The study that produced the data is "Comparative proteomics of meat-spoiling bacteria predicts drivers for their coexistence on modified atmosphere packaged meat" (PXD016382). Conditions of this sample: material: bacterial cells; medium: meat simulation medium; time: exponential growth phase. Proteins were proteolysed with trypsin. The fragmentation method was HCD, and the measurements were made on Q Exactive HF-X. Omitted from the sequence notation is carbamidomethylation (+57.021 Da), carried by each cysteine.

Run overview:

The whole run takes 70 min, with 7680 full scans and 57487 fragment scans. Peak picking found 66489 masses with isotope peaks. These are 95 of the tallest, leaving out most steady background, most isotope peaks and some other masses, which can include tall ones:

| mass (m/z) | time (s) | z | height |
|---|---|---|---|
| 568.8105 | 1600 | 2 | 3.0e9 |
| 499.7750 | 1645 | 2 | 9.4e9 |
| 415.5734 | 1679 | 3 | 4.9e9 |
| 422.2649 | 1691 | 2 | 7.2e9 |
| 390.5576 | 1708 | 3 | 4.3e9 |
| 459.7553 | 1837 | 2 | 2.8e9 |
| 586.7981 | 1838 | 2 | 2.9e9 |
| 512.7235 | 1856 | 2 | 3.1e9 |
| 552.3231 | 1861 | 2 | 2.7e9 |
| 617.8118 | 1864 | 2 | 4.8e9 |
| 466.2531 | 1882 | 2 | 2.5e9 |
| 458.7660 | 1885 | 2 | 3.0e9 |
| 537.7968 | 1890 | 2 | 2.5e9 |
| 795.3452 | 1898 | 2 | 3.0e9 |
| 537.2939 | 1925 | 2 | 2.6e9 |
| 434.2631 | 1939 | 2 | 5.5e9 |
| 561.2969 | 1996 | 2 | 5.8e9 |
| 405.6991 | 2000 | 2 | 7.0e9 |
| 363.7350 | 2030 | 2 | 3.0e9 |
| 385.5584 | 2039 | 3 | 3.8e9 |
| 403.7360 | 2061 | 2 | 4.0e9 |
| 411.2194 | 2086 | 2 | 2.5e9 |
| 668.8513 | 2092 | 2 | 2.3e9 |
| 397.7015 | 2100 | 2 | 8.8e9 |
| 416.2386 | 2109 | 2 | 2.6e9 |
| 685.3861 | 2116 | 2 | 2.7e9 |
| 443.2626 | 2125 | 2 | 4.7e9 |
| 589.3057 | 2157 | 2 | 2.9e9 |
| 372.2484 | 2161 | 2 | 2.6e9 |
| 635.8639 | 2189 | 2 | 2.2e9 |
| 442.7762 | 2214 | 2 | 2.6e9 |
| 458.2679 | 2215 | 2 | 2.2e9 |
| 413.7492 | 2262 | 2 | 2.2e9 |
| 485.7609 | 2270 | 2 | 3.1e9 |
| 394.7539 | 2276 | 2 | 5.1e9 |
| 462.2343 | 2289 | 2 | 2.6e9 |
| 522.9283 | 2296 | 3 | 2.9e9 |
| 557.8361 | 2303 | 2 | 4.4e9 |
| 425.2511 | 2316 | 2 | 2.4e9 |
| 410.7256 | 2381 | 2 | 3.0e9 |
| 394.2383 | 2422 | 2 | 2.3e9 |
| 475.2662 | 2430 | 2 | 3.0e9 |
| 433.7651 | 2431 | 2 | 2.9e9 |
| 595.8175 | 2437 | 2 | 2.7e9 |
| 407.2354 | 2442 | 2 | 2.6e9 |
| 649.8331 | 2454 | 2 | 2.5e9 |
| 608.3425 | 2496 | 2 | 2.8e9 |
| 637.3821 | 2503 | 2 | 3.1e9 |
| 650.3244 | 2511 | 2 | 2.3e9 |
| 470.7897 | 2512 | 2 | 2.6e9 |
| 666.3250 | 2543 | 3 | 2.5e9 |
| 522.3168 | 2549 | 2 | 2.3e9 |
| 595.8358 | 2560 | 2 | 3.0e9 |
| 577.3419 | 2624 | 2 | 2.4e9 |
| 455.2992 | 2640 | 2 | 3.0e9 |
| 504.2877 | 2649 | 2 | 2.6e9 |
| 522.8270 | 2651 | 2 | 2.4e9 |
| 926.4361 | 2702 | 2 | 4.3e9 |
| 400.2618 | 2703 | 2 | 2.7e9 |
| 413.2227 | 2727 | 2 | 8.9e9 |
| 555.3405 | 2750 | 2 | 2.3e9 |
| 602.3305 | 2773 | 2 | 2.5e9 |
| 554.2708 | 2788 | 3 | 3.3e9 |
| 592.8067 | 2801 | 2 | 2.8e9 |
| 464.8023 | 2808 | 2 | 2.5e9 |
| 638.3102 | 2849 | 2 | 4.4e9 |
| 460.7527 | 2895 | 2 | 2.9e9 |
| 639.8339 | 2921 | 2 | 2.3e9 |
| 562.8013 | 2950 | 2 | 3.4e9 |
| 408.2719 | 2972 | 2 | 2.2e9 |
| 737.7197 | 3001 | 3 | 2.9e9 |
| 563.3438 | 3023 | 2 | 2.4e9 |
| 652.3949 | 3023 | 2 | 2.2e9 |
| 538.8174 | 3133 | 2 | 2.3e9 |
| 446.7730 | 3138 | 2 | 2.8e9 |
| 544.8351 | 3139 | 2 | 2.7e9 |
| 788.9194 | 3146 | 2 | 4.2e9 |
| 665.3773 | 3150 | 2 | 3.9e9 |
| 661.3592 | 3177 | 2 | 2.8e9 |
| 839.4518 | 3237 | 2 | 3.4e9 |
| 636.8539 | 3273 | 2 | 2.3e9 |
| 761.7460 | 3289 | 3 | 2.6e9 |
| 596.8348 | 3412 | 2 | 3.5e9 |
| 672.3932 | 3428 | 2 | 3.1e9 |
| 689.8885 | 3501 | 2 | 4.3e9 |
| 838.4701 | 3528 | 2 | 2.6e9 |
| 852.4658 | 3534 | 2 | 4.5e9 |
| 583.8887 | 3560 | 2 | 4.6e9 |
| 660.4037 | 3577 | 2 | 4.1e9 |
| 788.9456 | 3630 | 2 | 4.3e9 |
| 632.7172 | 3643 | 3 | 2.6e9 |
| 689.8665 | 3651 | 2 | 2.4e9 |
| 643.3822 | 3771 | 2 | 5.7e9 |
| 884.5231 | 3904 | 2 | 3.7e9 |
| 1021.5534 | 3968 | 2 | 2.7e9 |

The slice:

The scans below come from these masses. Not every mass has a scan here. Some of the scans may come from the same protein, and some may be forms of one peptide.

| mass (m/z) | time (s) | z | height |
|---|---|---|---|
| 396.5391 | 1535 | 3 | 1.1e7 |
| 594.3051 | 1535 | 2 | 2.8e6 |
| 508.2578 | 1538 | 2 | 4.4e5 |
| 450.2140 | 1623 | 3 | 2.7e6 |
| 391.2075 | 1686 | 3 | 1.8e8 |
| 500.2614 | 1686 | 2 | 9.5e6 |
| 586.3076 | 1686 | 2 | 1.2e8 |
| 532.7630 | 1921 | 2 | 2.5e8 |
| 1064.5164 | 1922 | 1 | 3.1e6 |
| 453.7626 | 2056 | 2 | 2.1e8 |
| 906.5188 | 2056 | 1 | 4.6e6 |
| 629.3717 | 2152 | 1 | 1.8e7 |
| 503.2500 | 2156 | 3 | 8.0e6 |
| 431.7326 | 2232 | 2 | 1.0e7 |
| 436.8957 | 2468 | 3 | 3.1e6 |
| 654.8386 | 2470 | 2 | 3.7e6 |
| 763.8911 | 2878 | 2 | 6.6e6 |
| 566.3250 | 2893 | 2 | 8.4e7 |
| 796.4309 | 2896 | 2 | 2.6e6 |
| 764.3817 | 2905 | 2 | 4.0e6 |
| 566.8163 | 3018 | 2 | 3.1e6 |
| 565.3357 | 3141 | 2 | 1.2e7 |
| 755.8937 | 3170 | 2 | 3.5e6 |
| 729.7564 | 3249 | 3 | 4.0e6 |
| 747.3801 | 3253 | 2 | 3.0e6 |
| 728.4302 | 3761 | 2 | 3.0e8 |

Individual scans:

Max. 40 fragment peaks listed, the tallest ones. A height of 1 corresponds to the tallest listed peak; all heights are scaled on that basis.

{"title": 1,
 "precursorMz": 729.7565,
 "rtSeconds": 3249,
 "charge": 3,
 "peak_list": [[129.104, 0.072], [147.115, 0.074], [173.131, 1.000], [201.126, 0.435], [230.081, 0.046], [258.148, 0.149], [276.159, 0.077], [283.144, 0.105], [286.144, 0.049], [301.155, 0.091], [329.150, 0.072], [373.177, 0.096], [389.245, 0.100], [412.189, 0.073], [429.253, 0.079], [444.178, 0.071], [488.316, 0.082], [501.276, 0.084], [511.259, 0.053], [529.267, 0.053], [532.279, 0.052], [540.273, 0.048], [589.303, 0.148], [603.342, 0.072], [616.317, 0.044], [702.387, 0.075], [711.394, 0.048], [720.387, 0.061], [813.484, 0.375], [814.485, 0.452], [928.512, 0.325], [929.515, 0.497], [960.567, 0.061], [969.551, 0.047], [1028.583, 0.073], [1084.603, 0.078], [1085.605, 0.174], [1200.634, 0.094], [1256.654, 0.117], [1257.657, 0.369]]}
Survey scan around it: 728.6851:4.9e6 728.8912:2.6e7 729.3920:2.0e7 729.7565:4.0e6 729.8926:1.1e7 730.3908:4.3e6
Peak identities: {"147.115": "y1", "532.279": "y6", "589.303": "y7", "702.387": "y8", "129.104": "y1-H2O"}
Top candidate: LTNFVANKGELIAIIGPSGSGK picked at isotope +1
Match probability: 0.55
Could also be: other (0.45)
Protein: Putative hemin import ATP-binding protein HrtA (bceA, A0A1D2KUT7), if the peptide is right

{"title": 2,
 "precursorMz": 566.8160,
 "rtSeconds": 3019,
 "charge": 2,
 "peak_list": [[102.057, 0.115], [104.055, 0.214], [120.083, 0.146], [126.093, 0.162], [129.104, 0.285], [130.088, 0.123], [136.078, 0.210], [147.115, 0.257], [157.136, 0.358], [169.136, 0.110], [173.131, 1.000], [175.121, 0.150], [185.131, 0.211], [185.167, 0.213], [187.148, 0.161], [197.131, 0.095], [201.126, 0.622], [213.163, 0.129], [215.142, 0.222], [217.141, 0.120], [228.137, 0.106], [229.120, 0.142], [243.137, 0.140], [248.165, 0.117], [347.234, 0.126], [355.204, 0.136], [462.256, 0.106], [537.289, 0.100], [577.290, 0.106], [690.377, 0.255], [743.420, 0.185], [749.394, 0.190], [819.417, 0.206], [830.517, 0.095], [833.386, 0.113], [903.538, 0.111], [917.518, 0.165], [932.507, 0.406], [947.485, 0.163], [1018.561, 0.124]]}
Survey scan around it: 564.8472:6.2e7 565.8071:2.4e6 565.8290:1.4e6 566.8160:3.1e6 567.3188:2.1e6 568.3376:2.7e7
Peak identities: {"147.115": "y1", "248.165": "y2", "347.234": "y3", "577.290": "y5", "690.377": "y6", "819.417": "y7", "932.507": "y8", "201.126": "b2", "129.104": "y1-H2O", "130.088": "y1-NH3", "173.131": "a2", "215.142": "int(LE-CO)", "229.120": "int(LN[Deamidated])", "243.137": "int(LE)", "102.057": "Imm-E"}
Top candidate: SILELN[Deamidated]DVTK
Match probability: 0.99
Protein: Putative hemin import ATP-binding protein HrtA (bceA, A0A1D2KUT7)

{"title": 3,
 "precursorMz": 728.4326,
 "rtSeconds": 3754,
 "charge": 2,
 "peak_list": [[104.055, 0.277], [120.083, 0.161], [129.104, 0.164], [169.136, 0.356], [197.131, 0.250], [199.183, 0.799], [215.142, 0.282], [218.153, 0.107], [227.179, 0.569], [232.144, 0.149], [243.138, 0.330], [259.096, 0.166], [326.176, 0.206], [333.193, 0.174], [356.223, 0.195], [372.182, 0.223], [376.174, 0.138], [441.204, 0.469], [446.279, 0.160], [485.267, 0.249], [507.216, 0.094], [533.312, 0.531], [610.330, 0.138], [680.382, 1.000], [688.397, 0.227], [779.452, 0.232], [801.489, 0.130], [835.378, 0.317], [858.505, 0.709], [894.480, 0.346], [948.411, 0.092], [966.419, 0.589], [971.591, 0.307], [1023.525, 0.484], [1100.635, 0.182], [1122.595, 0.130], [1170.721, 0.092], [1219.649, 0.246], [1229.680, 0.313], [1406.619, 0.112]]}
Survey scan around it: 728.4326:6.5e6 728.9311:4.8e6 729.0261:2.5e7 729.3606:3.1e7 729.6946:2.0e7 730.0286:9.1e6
Peak identities: {"218.153": "y2", "688.397": "y6", "801.489": "y7", "858.505": "y8", "971.591": "y9", "1100.635": "y10", "1229.680": "y11", "227.179": "b2", "356.223": "b3", "485.267": "b4", "129.104": "y1-H2O", "199.183": "a2", "372.182": "int(LEE)"}
Top candidate: LLEELGIEDLLAK
Match probability: 0.99
Protein: Putative hemin import ATP-binding protein HrtA (bceA, A0A1D2KUT7)

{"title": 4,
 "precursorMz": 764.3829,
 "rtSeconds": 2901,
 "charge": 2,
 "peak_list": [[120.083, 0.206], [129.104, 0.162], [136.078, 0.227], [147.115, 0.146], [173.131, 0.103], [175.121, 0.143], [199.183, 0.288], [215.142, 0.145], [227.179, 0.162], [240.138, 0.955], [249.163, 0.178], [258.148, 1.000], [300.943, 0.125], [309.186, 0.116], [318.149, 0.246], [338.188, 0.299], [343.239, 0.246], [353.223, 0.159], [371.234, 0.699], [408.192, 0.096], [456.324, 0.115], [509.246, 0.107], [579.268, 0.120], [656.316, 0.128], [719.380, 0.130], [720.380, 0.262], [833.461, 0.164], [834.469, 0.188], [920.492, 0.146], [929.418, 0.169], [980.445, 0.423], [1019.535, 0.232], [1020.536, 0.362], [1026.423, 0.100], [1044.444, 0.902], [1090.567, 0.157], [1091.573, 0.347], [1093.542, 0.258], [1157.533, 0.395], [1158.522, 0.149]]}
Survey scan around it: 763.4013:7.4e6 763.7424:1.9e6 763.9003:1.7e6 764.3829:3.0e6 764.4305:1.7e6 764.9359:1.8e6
Peak identities: {"147.115": "y1", "408.192": "y3", "509.246": "y4", "656.316": "y5", "929.418": "y8", "1044.444": "y9", "1157.533": "y10", "579.268": "y10++", "258.148": "b3", "371.234": "b4", "129.104": "y1-H2O", "980.445": "y9-CH4SO", "240.138": "b3-H2O", "353.223": "b4-H2O", "343.239": "a4", "199.183": "int(IL-CO)", "227.179": "int(IL)", "120.083": "Imm-F"}
Top candidate: GSILIN[Deamidated]GTDFTNM[Oxidation]K
Match probability: 0.99
Protein: Putative hemin import ATP-binding protein HrtA (bceA, A0A1D2KUT7)

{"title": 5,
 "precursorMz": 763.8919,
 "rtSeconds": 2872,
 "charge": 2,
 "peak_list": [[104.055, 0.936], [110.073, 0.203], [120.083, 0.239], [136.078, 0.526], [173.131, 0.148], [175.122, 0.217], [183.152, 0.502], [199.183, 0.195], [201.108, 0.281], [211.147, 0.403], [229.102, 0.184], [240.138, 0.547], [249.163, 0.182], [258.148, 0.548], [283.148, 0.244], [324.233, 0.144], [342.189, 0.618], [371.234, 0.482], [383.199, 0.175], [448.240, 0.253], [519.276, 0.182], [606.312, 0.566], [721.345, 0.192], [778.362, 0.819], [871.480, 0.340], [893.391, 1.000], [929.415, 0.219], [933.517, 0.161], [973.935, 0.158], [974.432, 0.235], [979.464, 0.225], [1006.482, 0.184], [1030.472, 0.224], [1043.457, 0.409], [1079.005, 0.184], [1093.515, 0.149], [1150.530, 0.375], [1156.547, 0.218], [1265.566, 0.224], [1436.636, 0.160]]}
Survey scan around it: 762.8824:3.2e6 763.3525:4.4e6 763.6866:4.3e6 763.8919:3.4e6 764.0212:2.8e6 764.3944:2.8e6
Against scan 4, the neutral mass is about 0.98 Da lighter. The peaks in common include scan 4's b3, b4 and y8. Shifted by that mass: that scan's y9 to 1043.457, y10 to 1156.547.
Peak identities: {"929.415": "y8", "1043.457": "y9", "1156.547": "y10", "258.148": "b3", "371.234": "b4", "979.464": "y9-CH4SO", "240.138": "b3-H2O", "104.055": "Imm-M", "120.083": "Imm-F"}
Top candidate: GSILINGTDFTNM[Oxidation]K
Match probability: 0.90
Protein: Putative hemin import ATP-binding protein HrtA (bceA, A0A1D2KUT7)

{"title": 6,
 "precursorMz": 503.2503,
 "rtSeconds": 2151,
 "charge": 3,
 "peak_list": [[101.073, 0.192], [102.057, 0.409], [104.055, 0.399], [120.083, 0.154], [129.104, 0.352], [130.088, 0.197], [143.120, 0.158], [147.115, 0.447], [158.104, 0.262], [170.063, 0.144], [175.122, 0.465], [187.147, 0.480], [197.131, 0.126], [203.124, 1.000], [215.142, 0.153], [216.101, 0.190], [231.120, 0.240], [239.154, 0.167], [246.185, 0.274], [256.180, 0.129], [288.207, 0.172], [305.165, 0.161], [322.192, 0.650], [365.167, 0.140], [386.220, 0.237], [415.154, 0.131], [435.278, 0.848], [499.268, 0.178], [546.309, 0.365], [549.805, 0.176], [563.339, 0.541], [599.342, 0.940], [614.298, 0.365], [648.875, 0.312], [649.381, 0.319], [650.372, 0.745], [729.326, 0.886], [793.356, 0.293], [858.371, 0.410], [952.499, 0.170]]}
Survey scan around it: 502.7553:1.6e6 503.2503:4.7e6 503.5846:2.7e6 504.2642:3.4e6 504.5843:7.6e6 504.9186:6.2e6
Peak identities: {"175.122": "y1", "322.192": "y2", "435.278": "y3", "563.339": "y4", "650.372": "y5", "256.180": "b2", "499.268": "b4", "614.298": "b5", "729.326": "b6", "365.167": "b6++", "858.371": "b7", "305.165": "y2-NH3", "546.309": "y4-NH3", "239.154": "b2-NH3", "216.101": "int(SQ)", "101.073": "Imm-Q", "102.057": "Imm-E", "120.083": "Imm-F"}
Top candidate: VRQDDDESQIFR
Match probability: 0.99
Protein: DUF2479 domain-containing protein (CNY62_01455, A0A1D2L706)

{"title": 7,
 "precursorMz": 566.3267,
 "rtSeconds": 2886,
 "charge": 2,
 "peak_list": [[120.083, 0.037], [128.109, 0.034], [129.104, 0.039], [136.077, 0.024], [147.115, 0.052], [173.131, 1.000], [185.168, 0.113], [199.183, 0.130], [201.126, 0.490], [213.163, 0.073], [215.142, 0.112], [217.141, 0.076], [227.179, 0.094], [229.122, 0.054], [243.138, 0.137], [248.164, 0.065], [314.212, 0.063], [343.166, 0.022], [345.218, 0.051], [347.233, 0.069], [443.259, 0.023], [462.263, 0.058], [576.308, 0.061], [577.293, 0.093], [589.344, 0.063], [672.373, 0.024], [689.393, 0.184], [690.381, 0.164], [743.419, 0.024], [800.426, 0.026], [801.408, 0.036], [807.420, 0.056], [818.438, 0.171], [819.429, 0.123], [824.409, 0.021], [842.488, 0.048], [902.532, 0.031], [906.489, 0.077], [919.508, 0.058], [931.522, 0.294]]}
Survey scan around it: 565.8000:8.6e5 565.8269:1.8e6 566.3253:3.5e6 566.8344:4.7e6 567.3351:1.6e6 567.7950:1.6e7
Against scan 2, the neutral mass is about 0.98 Da lighter. Recurring here: scan 2's b2, y1, y2 and y3. Shifted by that mass: scan 2's y5 to 576.308, y6 to 689.393, y7 to 818.438, y8 to 931.522.
Peak identities: {"147.115": "y1", "248.164": "y2", "347.233": "y3", "462.263": "y4", "576.308": "y5", "689.393": "y6", "818.438": "y7", "931.522": "y8", "201.126": "b2", "314.212": "b3", "443.259": "b4", "129.104": "y1-H2O", "672.373": "y6-NH3", "800.426": "y7-H2O", "801.408": "y7-NH3", "173.131": "a2", "215.142": "int(LE-CO)", "243.138": "int(LE)", "343.166": "int(LND)"}
Top candidate: SILELNDVTK
Match probability: 0.99
Protein: Putative hemin import ATP-binding protein HrtA (bceA, A0A1D2KUT7)
Likely also present: LLVAM[Oxidation]PFPTK (2+), giving b2 227.179, y3 345.218, y5 589.344, y7 807.420, y8 906.489

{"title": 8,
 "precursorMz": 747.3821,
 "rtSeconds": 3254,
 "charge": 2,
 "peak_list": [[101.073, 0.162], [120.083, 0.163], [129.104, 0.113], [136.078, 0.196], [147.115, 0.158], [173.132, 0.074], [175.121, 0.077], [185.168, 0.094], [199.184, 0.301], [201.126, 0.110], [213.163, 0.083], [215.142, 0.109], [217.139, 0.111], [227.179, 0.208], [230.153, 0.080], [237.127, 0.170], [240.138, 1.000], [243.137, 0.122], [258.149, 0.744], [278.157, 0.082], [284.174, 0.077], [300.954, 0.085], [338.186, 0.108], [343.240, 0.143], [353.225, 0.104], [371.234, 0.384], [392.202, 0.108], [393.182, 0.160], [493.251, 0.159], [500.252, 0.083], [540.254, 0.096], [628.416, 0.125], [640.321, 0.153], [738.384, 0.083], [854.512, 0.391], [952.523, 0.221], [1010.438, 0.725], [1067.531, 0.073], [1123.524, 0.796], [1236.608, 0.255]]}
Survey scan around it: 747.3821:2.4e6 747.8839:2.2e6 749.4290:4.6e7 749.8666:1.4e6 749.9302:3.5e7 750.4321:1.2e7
Relative to scan 5, the neutral mass is about 33.02 Da lighter. Shared peaks include that scan's b3 and b4. Moved by the same mass: that scan's y9 to 1010.438, y10 to 1123.524.
Peak identities: {"147.115": "y1", "278.157": "y2", "392.202": "y3", "493.251": "y4", "640.321": "y5", "1010.438": "y9", "1123.524": "y10", "1236.608": "y11", "258.149": "b3", "371.234": "b4", "129.104": "y1-H2O", "240.138": "b3-H2O", "353.225": "b4-H2O", "230.153": "a3", "343.240": "a4", "173.132": "int(SI-CO)", "199.184": "int(IL-CO)", "201.126": "int(SI)", "227.179": "int(IL)", "120.083": "Imm-F"}
Top candidate: GSILIN[Ammonia-loss]GTDFTNMK
Match probability: 0.70
Could also be: other (0.30)
Protein: Putative hemin import ATP-binding protein HrtA (bceA, A0A1D2KUT7), if the peptide is right

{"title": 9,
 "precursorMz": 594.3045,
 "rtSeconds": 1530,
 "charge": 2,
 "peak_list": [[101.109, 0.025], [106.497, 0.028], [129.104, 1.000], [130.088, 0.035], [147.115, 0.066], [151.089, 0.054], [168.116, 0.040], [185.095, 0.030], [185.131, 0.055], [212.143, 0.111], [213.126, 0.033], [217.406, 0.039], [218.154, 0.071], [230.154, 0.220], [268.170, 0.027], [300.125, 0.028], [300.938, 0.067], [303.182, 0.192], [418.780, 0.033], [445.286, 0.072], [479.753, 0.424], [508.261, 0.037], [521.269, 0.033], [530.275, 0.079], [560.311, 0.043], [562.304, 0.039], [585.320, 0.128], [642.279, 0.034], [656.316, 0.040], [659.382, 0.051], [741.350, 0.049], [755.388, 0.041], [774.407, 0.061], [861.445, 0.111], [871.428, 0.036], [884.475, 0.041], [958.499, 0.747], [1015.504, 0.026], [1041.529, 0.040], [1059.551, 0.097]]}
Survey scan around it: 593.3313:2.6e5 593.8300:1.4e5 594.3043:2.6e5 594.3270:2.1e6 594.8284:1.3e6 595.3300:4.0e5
Peak identities: {"303.182": "y2", "656.316": "y5", "755.388": "y6", "1015.504": "y8", "508.261": "y8++", "268.170": "b3-H2O", "562.304": "p-CH4SO++"}
Top candidate: ATIM[Oxidation]VTHDQR
Match probability: 0.90
Protein: Putative hemin import ATP-binding protein HrtA (bceA, A0A1D2KUT7)

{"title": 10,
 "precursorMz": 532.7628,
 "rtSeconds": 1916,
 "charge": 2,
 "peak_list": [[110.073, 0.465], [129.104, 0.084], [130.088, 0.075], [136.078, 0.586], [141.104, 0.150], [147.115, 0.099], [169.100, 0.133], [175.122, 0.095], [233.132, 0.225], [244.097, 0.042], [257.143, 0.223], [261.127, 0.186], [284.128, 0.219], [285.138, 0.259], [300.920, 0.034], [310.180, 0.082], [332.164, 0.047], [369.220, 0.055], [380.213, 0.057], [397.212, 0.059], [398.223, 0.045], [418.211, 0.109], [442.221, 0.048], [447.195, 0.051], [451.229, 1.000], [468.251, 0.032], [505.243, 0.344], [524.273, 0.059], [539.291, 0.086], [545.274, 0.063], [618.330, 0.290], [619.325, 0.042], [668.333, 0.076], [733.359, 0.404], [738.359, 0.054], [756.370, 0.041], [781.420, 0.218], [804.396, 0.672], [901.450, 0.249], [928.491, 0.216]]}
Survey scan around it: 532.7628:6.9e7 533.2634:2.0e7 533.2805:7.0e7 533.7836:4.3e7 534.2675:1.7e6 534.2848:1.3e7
Peak identities: {"175.122": "y1", "418.211": "y4", "505.243": "y5", "618.330": "y6", "733.359": "y7", "804.396": "y8", "901.450": "y9", "451.229": "y9++", "261.127": "b2", "332.164": "b3", "447.195": "b4", "442.221": "y9-H2O++", "233.132": "a2", "141.104": "int(PA-CO)", "169.100": "int(PA)", "244.097": "int(GGE)", "284.128": "int(PAD)", "397.212": "int(PADL)", "136.078": "Imm-Y"}
Top candidate: YPADLSGGER
Match probability: 0.99
Protein: Putative hemin import ATP-binding protein HrtA (bceA, A0A1D2KUT7)
Likely also present: HFIEAGTYK (2+), giving y1 147.115, b2 285.138, y2 310.180, b3 398.223, y4 468.251, y5 539.291, y6 668.333, y7 781.420, y8 928.491

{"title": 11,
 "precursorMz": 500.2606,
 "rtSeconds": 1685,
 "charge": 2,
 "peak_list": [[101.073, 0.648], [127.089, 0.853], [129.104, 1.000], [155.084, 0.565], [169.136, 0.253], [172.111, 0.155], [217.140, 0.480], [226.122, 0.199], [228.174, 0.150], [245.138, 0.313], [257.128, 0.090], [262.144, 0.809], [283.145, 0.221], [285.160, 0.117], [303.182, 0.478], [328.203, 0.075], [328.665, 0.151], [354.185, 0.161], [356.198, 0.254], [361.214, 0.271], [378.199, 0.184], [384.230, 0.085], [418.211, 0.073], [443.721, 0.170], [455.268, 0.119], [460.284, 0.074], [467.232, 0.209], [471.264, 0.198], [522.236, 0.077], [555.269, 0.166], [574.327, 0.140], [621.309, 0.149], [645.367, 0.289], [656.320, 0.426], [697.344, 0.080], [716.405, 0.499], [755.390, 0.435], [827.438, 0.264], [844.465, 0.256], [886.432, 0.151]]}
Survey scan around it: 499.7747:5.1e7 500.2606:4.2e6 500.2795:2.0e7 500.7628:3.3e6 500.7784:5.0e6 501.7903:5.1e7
Against scan 9, the neutral mass is about 188.09 Da lighter. Recurring here: that scan's y2, y5 and y6.
Peak identities: {"303.182": "y2", "418.211": "y3", "555.269": "y4", "656.320": "y5", "328.665": "y5++", "755.390": "y6", "378.199": "y6++", "886.432": "y7", "443.721": "y7++", "245.138": "b2", "697.344": "b6", "217.140": "a2", "101.073": "Imm-Q"}
Top candidate: IMVTHDQR
Match probability: 0.99
Protein: Putative hemin import ATP-binding protein HrtA (bceA, A0A1D2KUT7)

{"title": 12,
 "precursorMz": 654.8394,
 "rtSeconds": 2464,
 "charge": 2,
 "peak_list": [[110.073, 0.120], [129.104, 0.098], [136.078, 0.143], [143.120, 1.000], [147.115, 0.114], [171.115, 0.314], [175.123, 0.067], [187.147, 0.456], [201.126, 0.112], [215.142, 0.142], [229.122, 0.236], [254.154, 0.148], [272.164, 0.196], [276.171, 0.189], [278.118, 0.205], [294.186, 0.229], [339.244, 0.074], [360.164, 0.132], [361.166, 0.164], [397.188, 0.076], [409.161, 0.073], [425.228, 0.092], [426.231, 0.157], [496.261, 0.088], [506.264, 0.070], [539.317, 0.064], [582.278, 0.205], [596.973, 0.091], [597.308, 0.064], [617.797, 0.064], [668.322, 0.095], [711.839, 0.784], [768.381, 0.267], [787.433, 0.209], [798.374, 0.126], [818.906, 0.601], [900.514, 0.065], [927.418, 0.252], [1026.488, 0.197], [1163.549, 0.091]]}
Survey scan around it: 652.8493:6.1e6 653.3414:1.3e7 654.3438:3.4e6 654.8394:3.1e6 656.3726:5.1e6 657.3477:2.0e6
Peak identities: {"787.433": "y6", "900.514": "y7", "278.118": "b2", "409.161": "b3", "110.073": "Imm-H", "136.078": "Imm-Y"}
Top candidate: YNMIYAIHQR
Match probability: 0.90
Protein: DUF2479 domain-containing protein (CNY62_01455, A0A1D2L706)

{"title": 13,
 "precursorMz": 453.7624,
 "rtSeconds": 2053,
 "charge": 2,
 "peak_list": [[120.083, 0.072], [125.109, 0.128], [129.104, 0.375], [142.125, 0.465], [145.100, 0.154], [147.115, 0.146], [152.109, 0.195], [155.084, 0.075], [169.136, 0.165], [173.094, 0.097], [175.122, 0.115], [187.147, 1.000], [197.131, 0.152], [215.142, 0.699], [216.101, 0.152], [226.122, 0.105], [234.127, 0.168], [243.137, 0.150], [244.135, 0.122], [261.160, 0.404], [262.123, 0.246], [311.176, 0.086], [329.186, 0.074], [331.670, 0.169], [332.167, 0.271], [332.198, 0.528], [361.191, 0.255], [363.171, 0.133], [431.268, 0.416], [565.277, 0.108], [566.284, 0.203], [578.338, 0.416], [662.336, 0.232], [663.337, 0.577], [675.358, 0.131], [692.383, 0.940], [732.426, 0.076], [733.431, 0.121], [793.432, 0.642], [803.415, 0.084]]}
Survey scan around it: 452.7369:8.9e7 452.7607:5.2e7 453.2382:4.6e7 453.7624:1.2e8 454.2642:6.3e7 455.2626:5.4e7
Peak identities: {"147.115": "y1", "261.160": "y2", "332.198": "y3", "431.268": "y4", "578.338": "y5", "692.383": "y6", "793.432": "y7", "215.142": "b2", "329.186": "b3", "129.104": "y1-H2O", "244.135": "y2-NH3", "675.358": "y6-NH3", "197.131": "b2-H2O", "311.176": "b3-H2O", "187.147": "a2", "216.101": "int(TN)", "234.127": "int(NF-CO)", "262.123": "int(NF)", "361.191": "int(NFV)", "363.171": "int(TNF)", "120.083": "Imm-F"}
Top candidate: LTNFVANK
Match probability: 0.99
Protein: Putative hemin import ATP-binding protein HrtA (bceA, A0A1D2KUT7)

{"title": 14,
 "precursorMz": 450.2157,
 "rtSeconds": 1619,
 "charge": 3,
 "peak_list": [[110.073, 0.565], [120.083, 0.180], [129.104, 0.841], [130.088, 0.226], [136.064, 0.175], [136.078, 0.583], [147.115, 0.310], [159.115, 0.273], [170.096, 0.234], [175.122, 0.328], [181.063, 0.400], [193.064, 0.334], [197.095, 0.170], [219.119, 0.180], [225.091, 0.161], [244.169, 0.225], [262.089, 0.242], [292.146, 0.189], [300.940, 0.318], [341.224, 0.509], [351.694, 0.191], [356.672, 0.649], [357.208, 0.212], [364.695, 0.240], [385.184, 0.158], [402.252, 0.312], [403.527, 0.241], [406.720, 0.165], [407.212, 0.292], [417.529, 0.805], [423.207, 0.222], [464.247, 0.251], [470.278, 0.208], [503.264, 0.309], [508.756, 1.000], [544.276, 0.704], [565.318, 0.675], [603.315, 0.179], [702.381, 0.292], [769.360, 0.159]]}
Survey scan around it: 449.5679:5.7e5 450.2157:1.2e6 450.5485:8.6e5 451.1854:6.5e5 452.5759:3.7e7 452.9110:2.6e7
Peak identities: {"175.122": "y1", "402.252": "y3", "565.318": "y4", "702.381": "y5", "351.694": "y5++", "508.756": "y8++", "544.276": "y9++", "262.089": "b2", "407.212": "y6-NH3++", "110.073": "Imm-H", "136.078": "Imm-Y"}
Top candidate: NM[Oxidation]AGEQHYNLR
Match probability: 0.99
Protein: DUF2479 domain-containing protein (CNY62_01455, A0A1D2L706)

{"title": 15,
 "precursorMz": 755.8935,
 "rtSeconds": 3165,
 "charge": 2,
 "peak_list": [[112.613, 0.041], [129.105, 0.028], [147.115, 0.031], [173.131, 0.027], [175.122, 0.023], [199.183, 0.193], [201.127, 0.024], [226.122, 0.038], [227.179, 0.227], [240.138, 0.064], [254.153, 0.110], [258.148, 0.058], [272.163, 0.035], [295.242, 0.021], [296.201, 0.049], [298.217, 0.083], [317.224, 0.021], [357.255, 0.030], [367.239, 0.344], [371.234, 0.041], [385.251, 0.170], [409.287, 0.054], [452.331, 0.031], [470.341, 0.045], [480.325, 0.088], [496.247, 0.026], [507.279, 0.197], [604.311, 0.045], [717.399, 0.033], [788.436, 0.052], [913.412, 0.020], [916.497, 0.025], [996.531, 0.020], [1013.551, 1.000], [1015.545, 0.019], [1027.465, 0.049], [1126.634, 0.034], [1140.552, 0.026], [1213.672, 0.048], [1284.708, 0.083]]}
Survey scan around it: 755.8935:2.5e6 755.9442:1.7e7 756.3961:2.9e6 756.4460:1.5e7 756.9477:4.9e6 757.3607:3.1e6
Against scan 5, this peptide measures about 16.00 Da lighter. Shared peaks include that scan's b3 and b4. Shifted by that mass: that scan's y9 to 1027.465, y10 to 1140.552.
Peak identities: {"147.115": "y1", "1027.465": "y9", "1140.552": "y10", "258.148": "b3", "371.234": "b4", "129.105": "y1-H2O", "240.138": "b3-H2O"}
Top candidate: GSILINGTDFTNMK
Match probability: 0.90
Protein: Putative hemin import ATP-binding protein HrtA (bceA, A0A1D2KUT7)
Likely also present: LIASIPQALAQTER (2+), giving y1 175.122, b2 227.179, b3 298.217, b4 385.251, y5 604.311, y6 717.399, y7 788.436, y8 916.497, y9 1013.551, y10 1126.634, y11 1213.672, y12 1284.708

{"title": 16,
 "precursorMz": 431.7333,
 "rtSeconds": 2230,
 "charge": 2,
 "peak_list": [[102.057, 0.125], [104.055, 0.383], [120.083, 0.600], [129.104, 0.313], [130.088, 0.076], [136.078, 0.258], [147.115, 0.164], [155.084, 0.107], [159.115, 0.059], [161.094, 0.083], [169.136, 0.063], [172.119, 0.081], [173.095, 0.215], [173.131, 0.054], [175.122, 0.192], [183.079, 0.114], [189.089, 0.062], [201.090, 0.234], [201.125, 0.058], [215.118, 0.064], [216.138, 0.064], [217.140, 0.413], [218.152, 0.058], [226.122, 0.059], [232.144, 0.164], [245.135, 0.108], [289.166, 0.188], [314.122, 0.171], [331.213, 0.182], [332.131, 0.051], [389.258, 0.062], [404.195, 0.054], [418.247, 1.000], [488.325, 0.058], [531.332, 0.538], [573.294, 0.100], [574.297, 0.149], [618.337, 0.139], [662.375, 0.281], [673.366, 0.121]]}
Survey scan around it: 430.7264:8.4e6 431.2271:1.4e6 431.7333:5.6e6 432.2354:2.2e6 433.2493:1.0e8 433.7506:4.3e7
Peak identities: {"175.122": "y1", "232.144": "y2", "331.213": "y3", "418.247": "y4", "531.332": "y5", "662.375": "y6", "201.090": "b2", "332.131": "b3", "215.118": "y2-NH3", "183.079": "b2-H2O", "314.122": "b3-H2O", "102.057": "a1", "173.095": "a2", "173.131": "int(LS-CO)", "201.125": "int(LS)", "217.140": "int(ML-CO)", "245.135": "int(ML)", "104.055": "Imm-M"}
Top candidate: EAMLSVGR
Match probability: 0.99
Protein: DUF2479 domain-containing protein (CNY62_01455, A0A1D2L706)

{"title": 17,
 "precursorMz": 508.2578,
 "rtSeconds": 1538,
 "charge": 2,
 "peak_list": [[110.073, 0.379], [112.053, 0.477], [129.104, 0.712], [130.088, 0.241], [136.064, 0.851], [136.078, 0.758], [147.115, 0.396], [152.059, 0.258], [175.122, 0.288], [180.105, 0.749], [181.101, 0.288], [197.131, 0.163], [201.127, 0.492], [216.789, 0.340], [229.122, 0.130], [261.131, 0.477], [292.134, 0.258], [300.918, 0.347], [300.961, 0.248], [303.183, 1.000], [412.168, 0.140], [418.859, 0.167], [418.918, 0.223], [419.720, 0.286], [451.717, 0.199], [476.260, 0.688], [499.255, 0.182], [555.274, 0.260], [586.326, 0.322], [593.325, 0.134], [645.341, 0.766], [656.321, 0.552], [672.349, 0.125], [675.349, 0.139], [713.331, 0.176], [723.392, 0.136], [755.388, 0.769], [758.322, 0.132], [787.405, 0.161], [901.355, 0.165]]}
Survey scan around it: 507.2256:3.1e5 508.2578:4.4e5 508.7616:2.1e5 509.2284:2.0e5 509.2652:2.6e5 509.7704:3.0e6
Relative to scan 11, this peptide measures about 15.99 Da heavier. Shared peaks include that scan's y2, y4, y5 and y6. Shifted by that mass, divided by the ion's charge: that scan's b2 to 261.131, b6 to 713.331, y7++ to 451.717.
Peak identities: {"175.122": "y1", "303.183": "y2", "555.274": "y4", "656.321": "y5", "755.388": "y6", "451.717": "y7++", "261.131": "b2", "713.331": "b6", "419.720": "y7-CH4SO++", "197.131": "b2-CH4SO", "476.260": "p-CH4SO++", "499.255": "p-H2O++", "110.073": "Imm-H"}
Top candidate: IM[Oxidation]VTHDQR
Match probability: 0.99
Protein: Putative hemin import ATP-binding protein HrtA (bceA, A0A1D2KUT7)

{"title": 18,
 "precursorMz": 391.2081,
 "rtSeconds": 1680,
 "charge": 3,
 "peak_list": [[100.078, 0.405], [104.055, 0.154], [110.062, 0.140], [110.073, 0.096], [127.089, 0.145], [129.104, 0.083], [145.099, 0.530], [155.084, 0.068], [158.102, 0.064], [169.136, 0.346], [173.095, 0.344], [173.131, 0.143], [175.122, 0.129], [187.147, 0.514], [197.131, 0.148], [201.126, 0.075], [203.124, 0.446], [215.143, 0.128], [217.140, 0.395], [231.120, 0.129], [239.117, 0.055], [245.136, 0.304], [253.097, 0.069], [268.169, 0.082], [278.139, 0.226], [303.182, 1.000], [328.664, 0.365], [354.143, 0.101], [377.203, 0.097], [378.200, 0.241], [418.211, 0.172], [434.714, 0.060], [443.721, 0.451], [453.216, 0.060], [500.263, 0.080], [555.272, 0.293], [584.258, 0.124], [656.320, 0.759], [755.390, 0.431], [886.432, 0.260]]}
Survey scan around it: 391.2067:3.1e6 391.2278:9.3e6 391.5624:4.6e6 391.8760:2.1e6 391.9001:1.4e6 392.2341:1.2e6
Relative to scan 9, this peptide measures about 15.99 Da lighter. The peaks in common include scan 9's y2, y5 and y6. Shifted by that mass, divided by the ion's charge: scan 9's y8++ to 500.263.
Peak identities: {"175.122": "y1", "303.182": "y2", "418.211": "y3", "555.272": "y4", "278.139": "y4++", "656.320": "y5", "328.664": "y5++", "755.390": "y6", "378.200": "y6++", "886.432": "y7", "443.721": "y7++", "500.263": "y8++", "173.095": "b2", "434.714": "y7-H2O++", "155.084": "b2-H2O", "268.169": "b3-H2O", "145.099": "a2", "173.131": "int(VT-CO)", "187.147": "int(TI-CO)", "197.131": "int(TI-H2O)", "201.126": "int(VT)", "203.124": "int(MV-CO)", "215.143": "int(TI)", "217.140": "int(IM-CO)", "231.120": "int(MV)", "239.117": "int(TH)", "245.136": "int(IM)", "253.097": "int(HD)", "354.143": "int(THD)", "453.216": "int(VTHD)", "104.055": "Imm-M", "110.073": "Imm-H"}
Top candidate: ATIMVTHDQR
Match probability: 0.99
Protein: Putative hemin import ATP-binding protein HrtA (bceA, A0A1D2KUT7)

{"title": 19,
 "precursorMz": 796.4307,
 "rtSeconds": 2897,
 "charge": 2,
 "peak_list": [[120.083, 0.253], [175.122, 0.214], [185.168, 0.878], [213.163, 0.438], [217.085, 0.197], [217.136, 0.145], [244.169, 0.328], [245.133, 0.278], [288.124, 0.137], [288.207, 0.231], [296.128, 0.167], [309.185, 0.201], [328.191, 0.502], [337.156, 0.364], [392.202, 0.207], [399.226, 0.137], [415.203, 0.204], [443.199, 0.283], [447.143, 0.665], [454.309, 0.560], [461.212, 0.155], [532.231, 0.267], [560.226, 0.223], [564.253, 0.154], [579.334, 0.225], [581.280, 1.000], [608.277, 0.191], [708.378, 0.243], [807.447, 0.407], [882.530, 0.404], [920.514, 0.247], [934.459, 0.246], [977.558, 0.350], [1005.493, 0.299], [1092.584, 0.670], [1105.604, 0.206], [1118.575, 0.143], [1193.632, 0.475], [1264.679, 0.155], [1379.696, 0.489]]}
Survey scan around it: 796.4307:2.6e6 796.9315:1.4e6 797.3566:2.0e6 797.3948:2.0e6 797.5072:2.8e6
Peak identities: {"175.122": "y1", "288.207": "y2", "579.334": "y4", "708.378": "y5", "807.447": "y6", "977.558": "y8", "1092.584": "y9", "1193.632": "y10", "1264.679": "y11", "1379.696": "y12", "213.163": "b2", "328.191": "b3", "399.226": "b4", "185.168": "a2", "217.085": "int(TN[Deamidated])", "288.124": "int(DAT)"}
Top candidate: IVDATN[Deamidated]GIVEYQLR
Match probability: 0.99
Protein: DUF2479 domain-containing protein (CNY62_01455, A0A1D2L706)

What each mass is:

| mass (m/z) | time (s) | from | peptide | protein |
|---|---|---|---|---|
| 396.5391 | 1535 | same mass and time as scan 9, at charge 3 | ATIM[Oxidation]VTHDQR | bceA |
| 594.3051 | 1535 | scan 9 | ATIM[Oxidation]VTHDQR | bceA |
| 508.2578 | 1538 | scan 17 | IM[Oxidation]VTHDQR | bceA |
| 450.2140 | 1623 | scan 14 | NM[Oxidation]AGEQHYNLR | DUF2479 domain-containing protein (A0A1D2L706) |
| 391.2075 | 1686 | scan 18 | ATIMVTHDQR | bceA |
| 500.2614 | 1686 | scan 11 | IMVTHDQR | bceA |
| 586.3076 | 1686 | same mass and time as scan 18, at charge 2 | ATIMVTHDQR | bceA |
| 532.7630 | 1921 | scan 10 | YPADLSGGER | bceA |
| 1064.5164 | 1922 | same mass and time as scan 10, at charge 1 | YPADLSGGER | bceA |
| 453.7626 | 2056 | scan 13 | LTNFVANK | bceA |
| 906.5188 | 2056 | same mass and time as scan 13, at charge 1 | LTNFVANK | bceA |
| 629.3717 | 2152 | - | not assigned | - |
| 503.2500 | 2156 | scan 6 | VRQDDDESQIFR | DUF2479 domain-containing protein (A0A1D2L706) |
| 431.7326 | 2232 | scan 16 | EAMLSVGR | DUF2479 domain-containing protein (A0A1D2L706) |
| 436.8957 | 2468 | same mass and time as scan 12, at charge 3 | YNMIYAIHQR | DUF2479 domain-containing protein (A0A1D2L706) |
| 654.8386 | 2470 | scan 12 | YNMIYAIHQR | DUF2479 domain-containing protein (A0A1D2L706) |
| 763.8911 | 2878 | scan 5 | GSILINGTDFTNM[Oxidation]K | bceA |
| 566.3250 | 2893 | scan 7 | SILELNDVTK | bceA |
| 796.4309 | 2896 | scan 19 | IVDATN[Deamidated]GIVEYQLR | DUF2479 domain-containing protein (A0A1D2L706) |
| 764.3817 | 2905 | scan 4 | GSILIN[Deamidated]GTDFTNM[Oxidation]K | bceA |
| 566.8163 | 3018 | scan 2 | SILELN[Deamidated]DVTK | bceA |
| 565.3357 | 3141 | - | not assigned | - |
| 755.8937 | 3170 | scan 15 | GSILINGTDFTNMK | bceA |
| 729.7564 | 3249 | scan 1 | LTNFVANKGELIAIIGPSGSGK picked at isotope +1 (uncertain) | bceA, if the peptide is right |
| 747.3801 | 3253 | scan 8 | GSILIN[Ammonia-loss]GTDFTNMK (uncertain) | bceA, if the peptide is right |
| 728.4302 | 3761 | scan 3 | LLEELGIEDLLAK | bceA |

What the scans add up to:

- Scans 2, 3, 4, 5, 7, 9, 10, 11, 13, 15, 17 and 18: 7 peptides of Putative hemin import ATP-binding protein HrtA (bceA, A0A1D2KUT7). These scans cover residues 2-11, 25-32, 62-75, 125-147 and 194-203 of its 222 residues. Scans 1 and 8 may belong here too.
- Scans 6, 12, 14, 16 and 19: 5 peptides of DUF2479 domain-containing protein (CNY62_01455, A0A1D2L706). These scans cover residues 22-33, 68-81, 83-90, 476-485 and 557-567 of its 797 residues.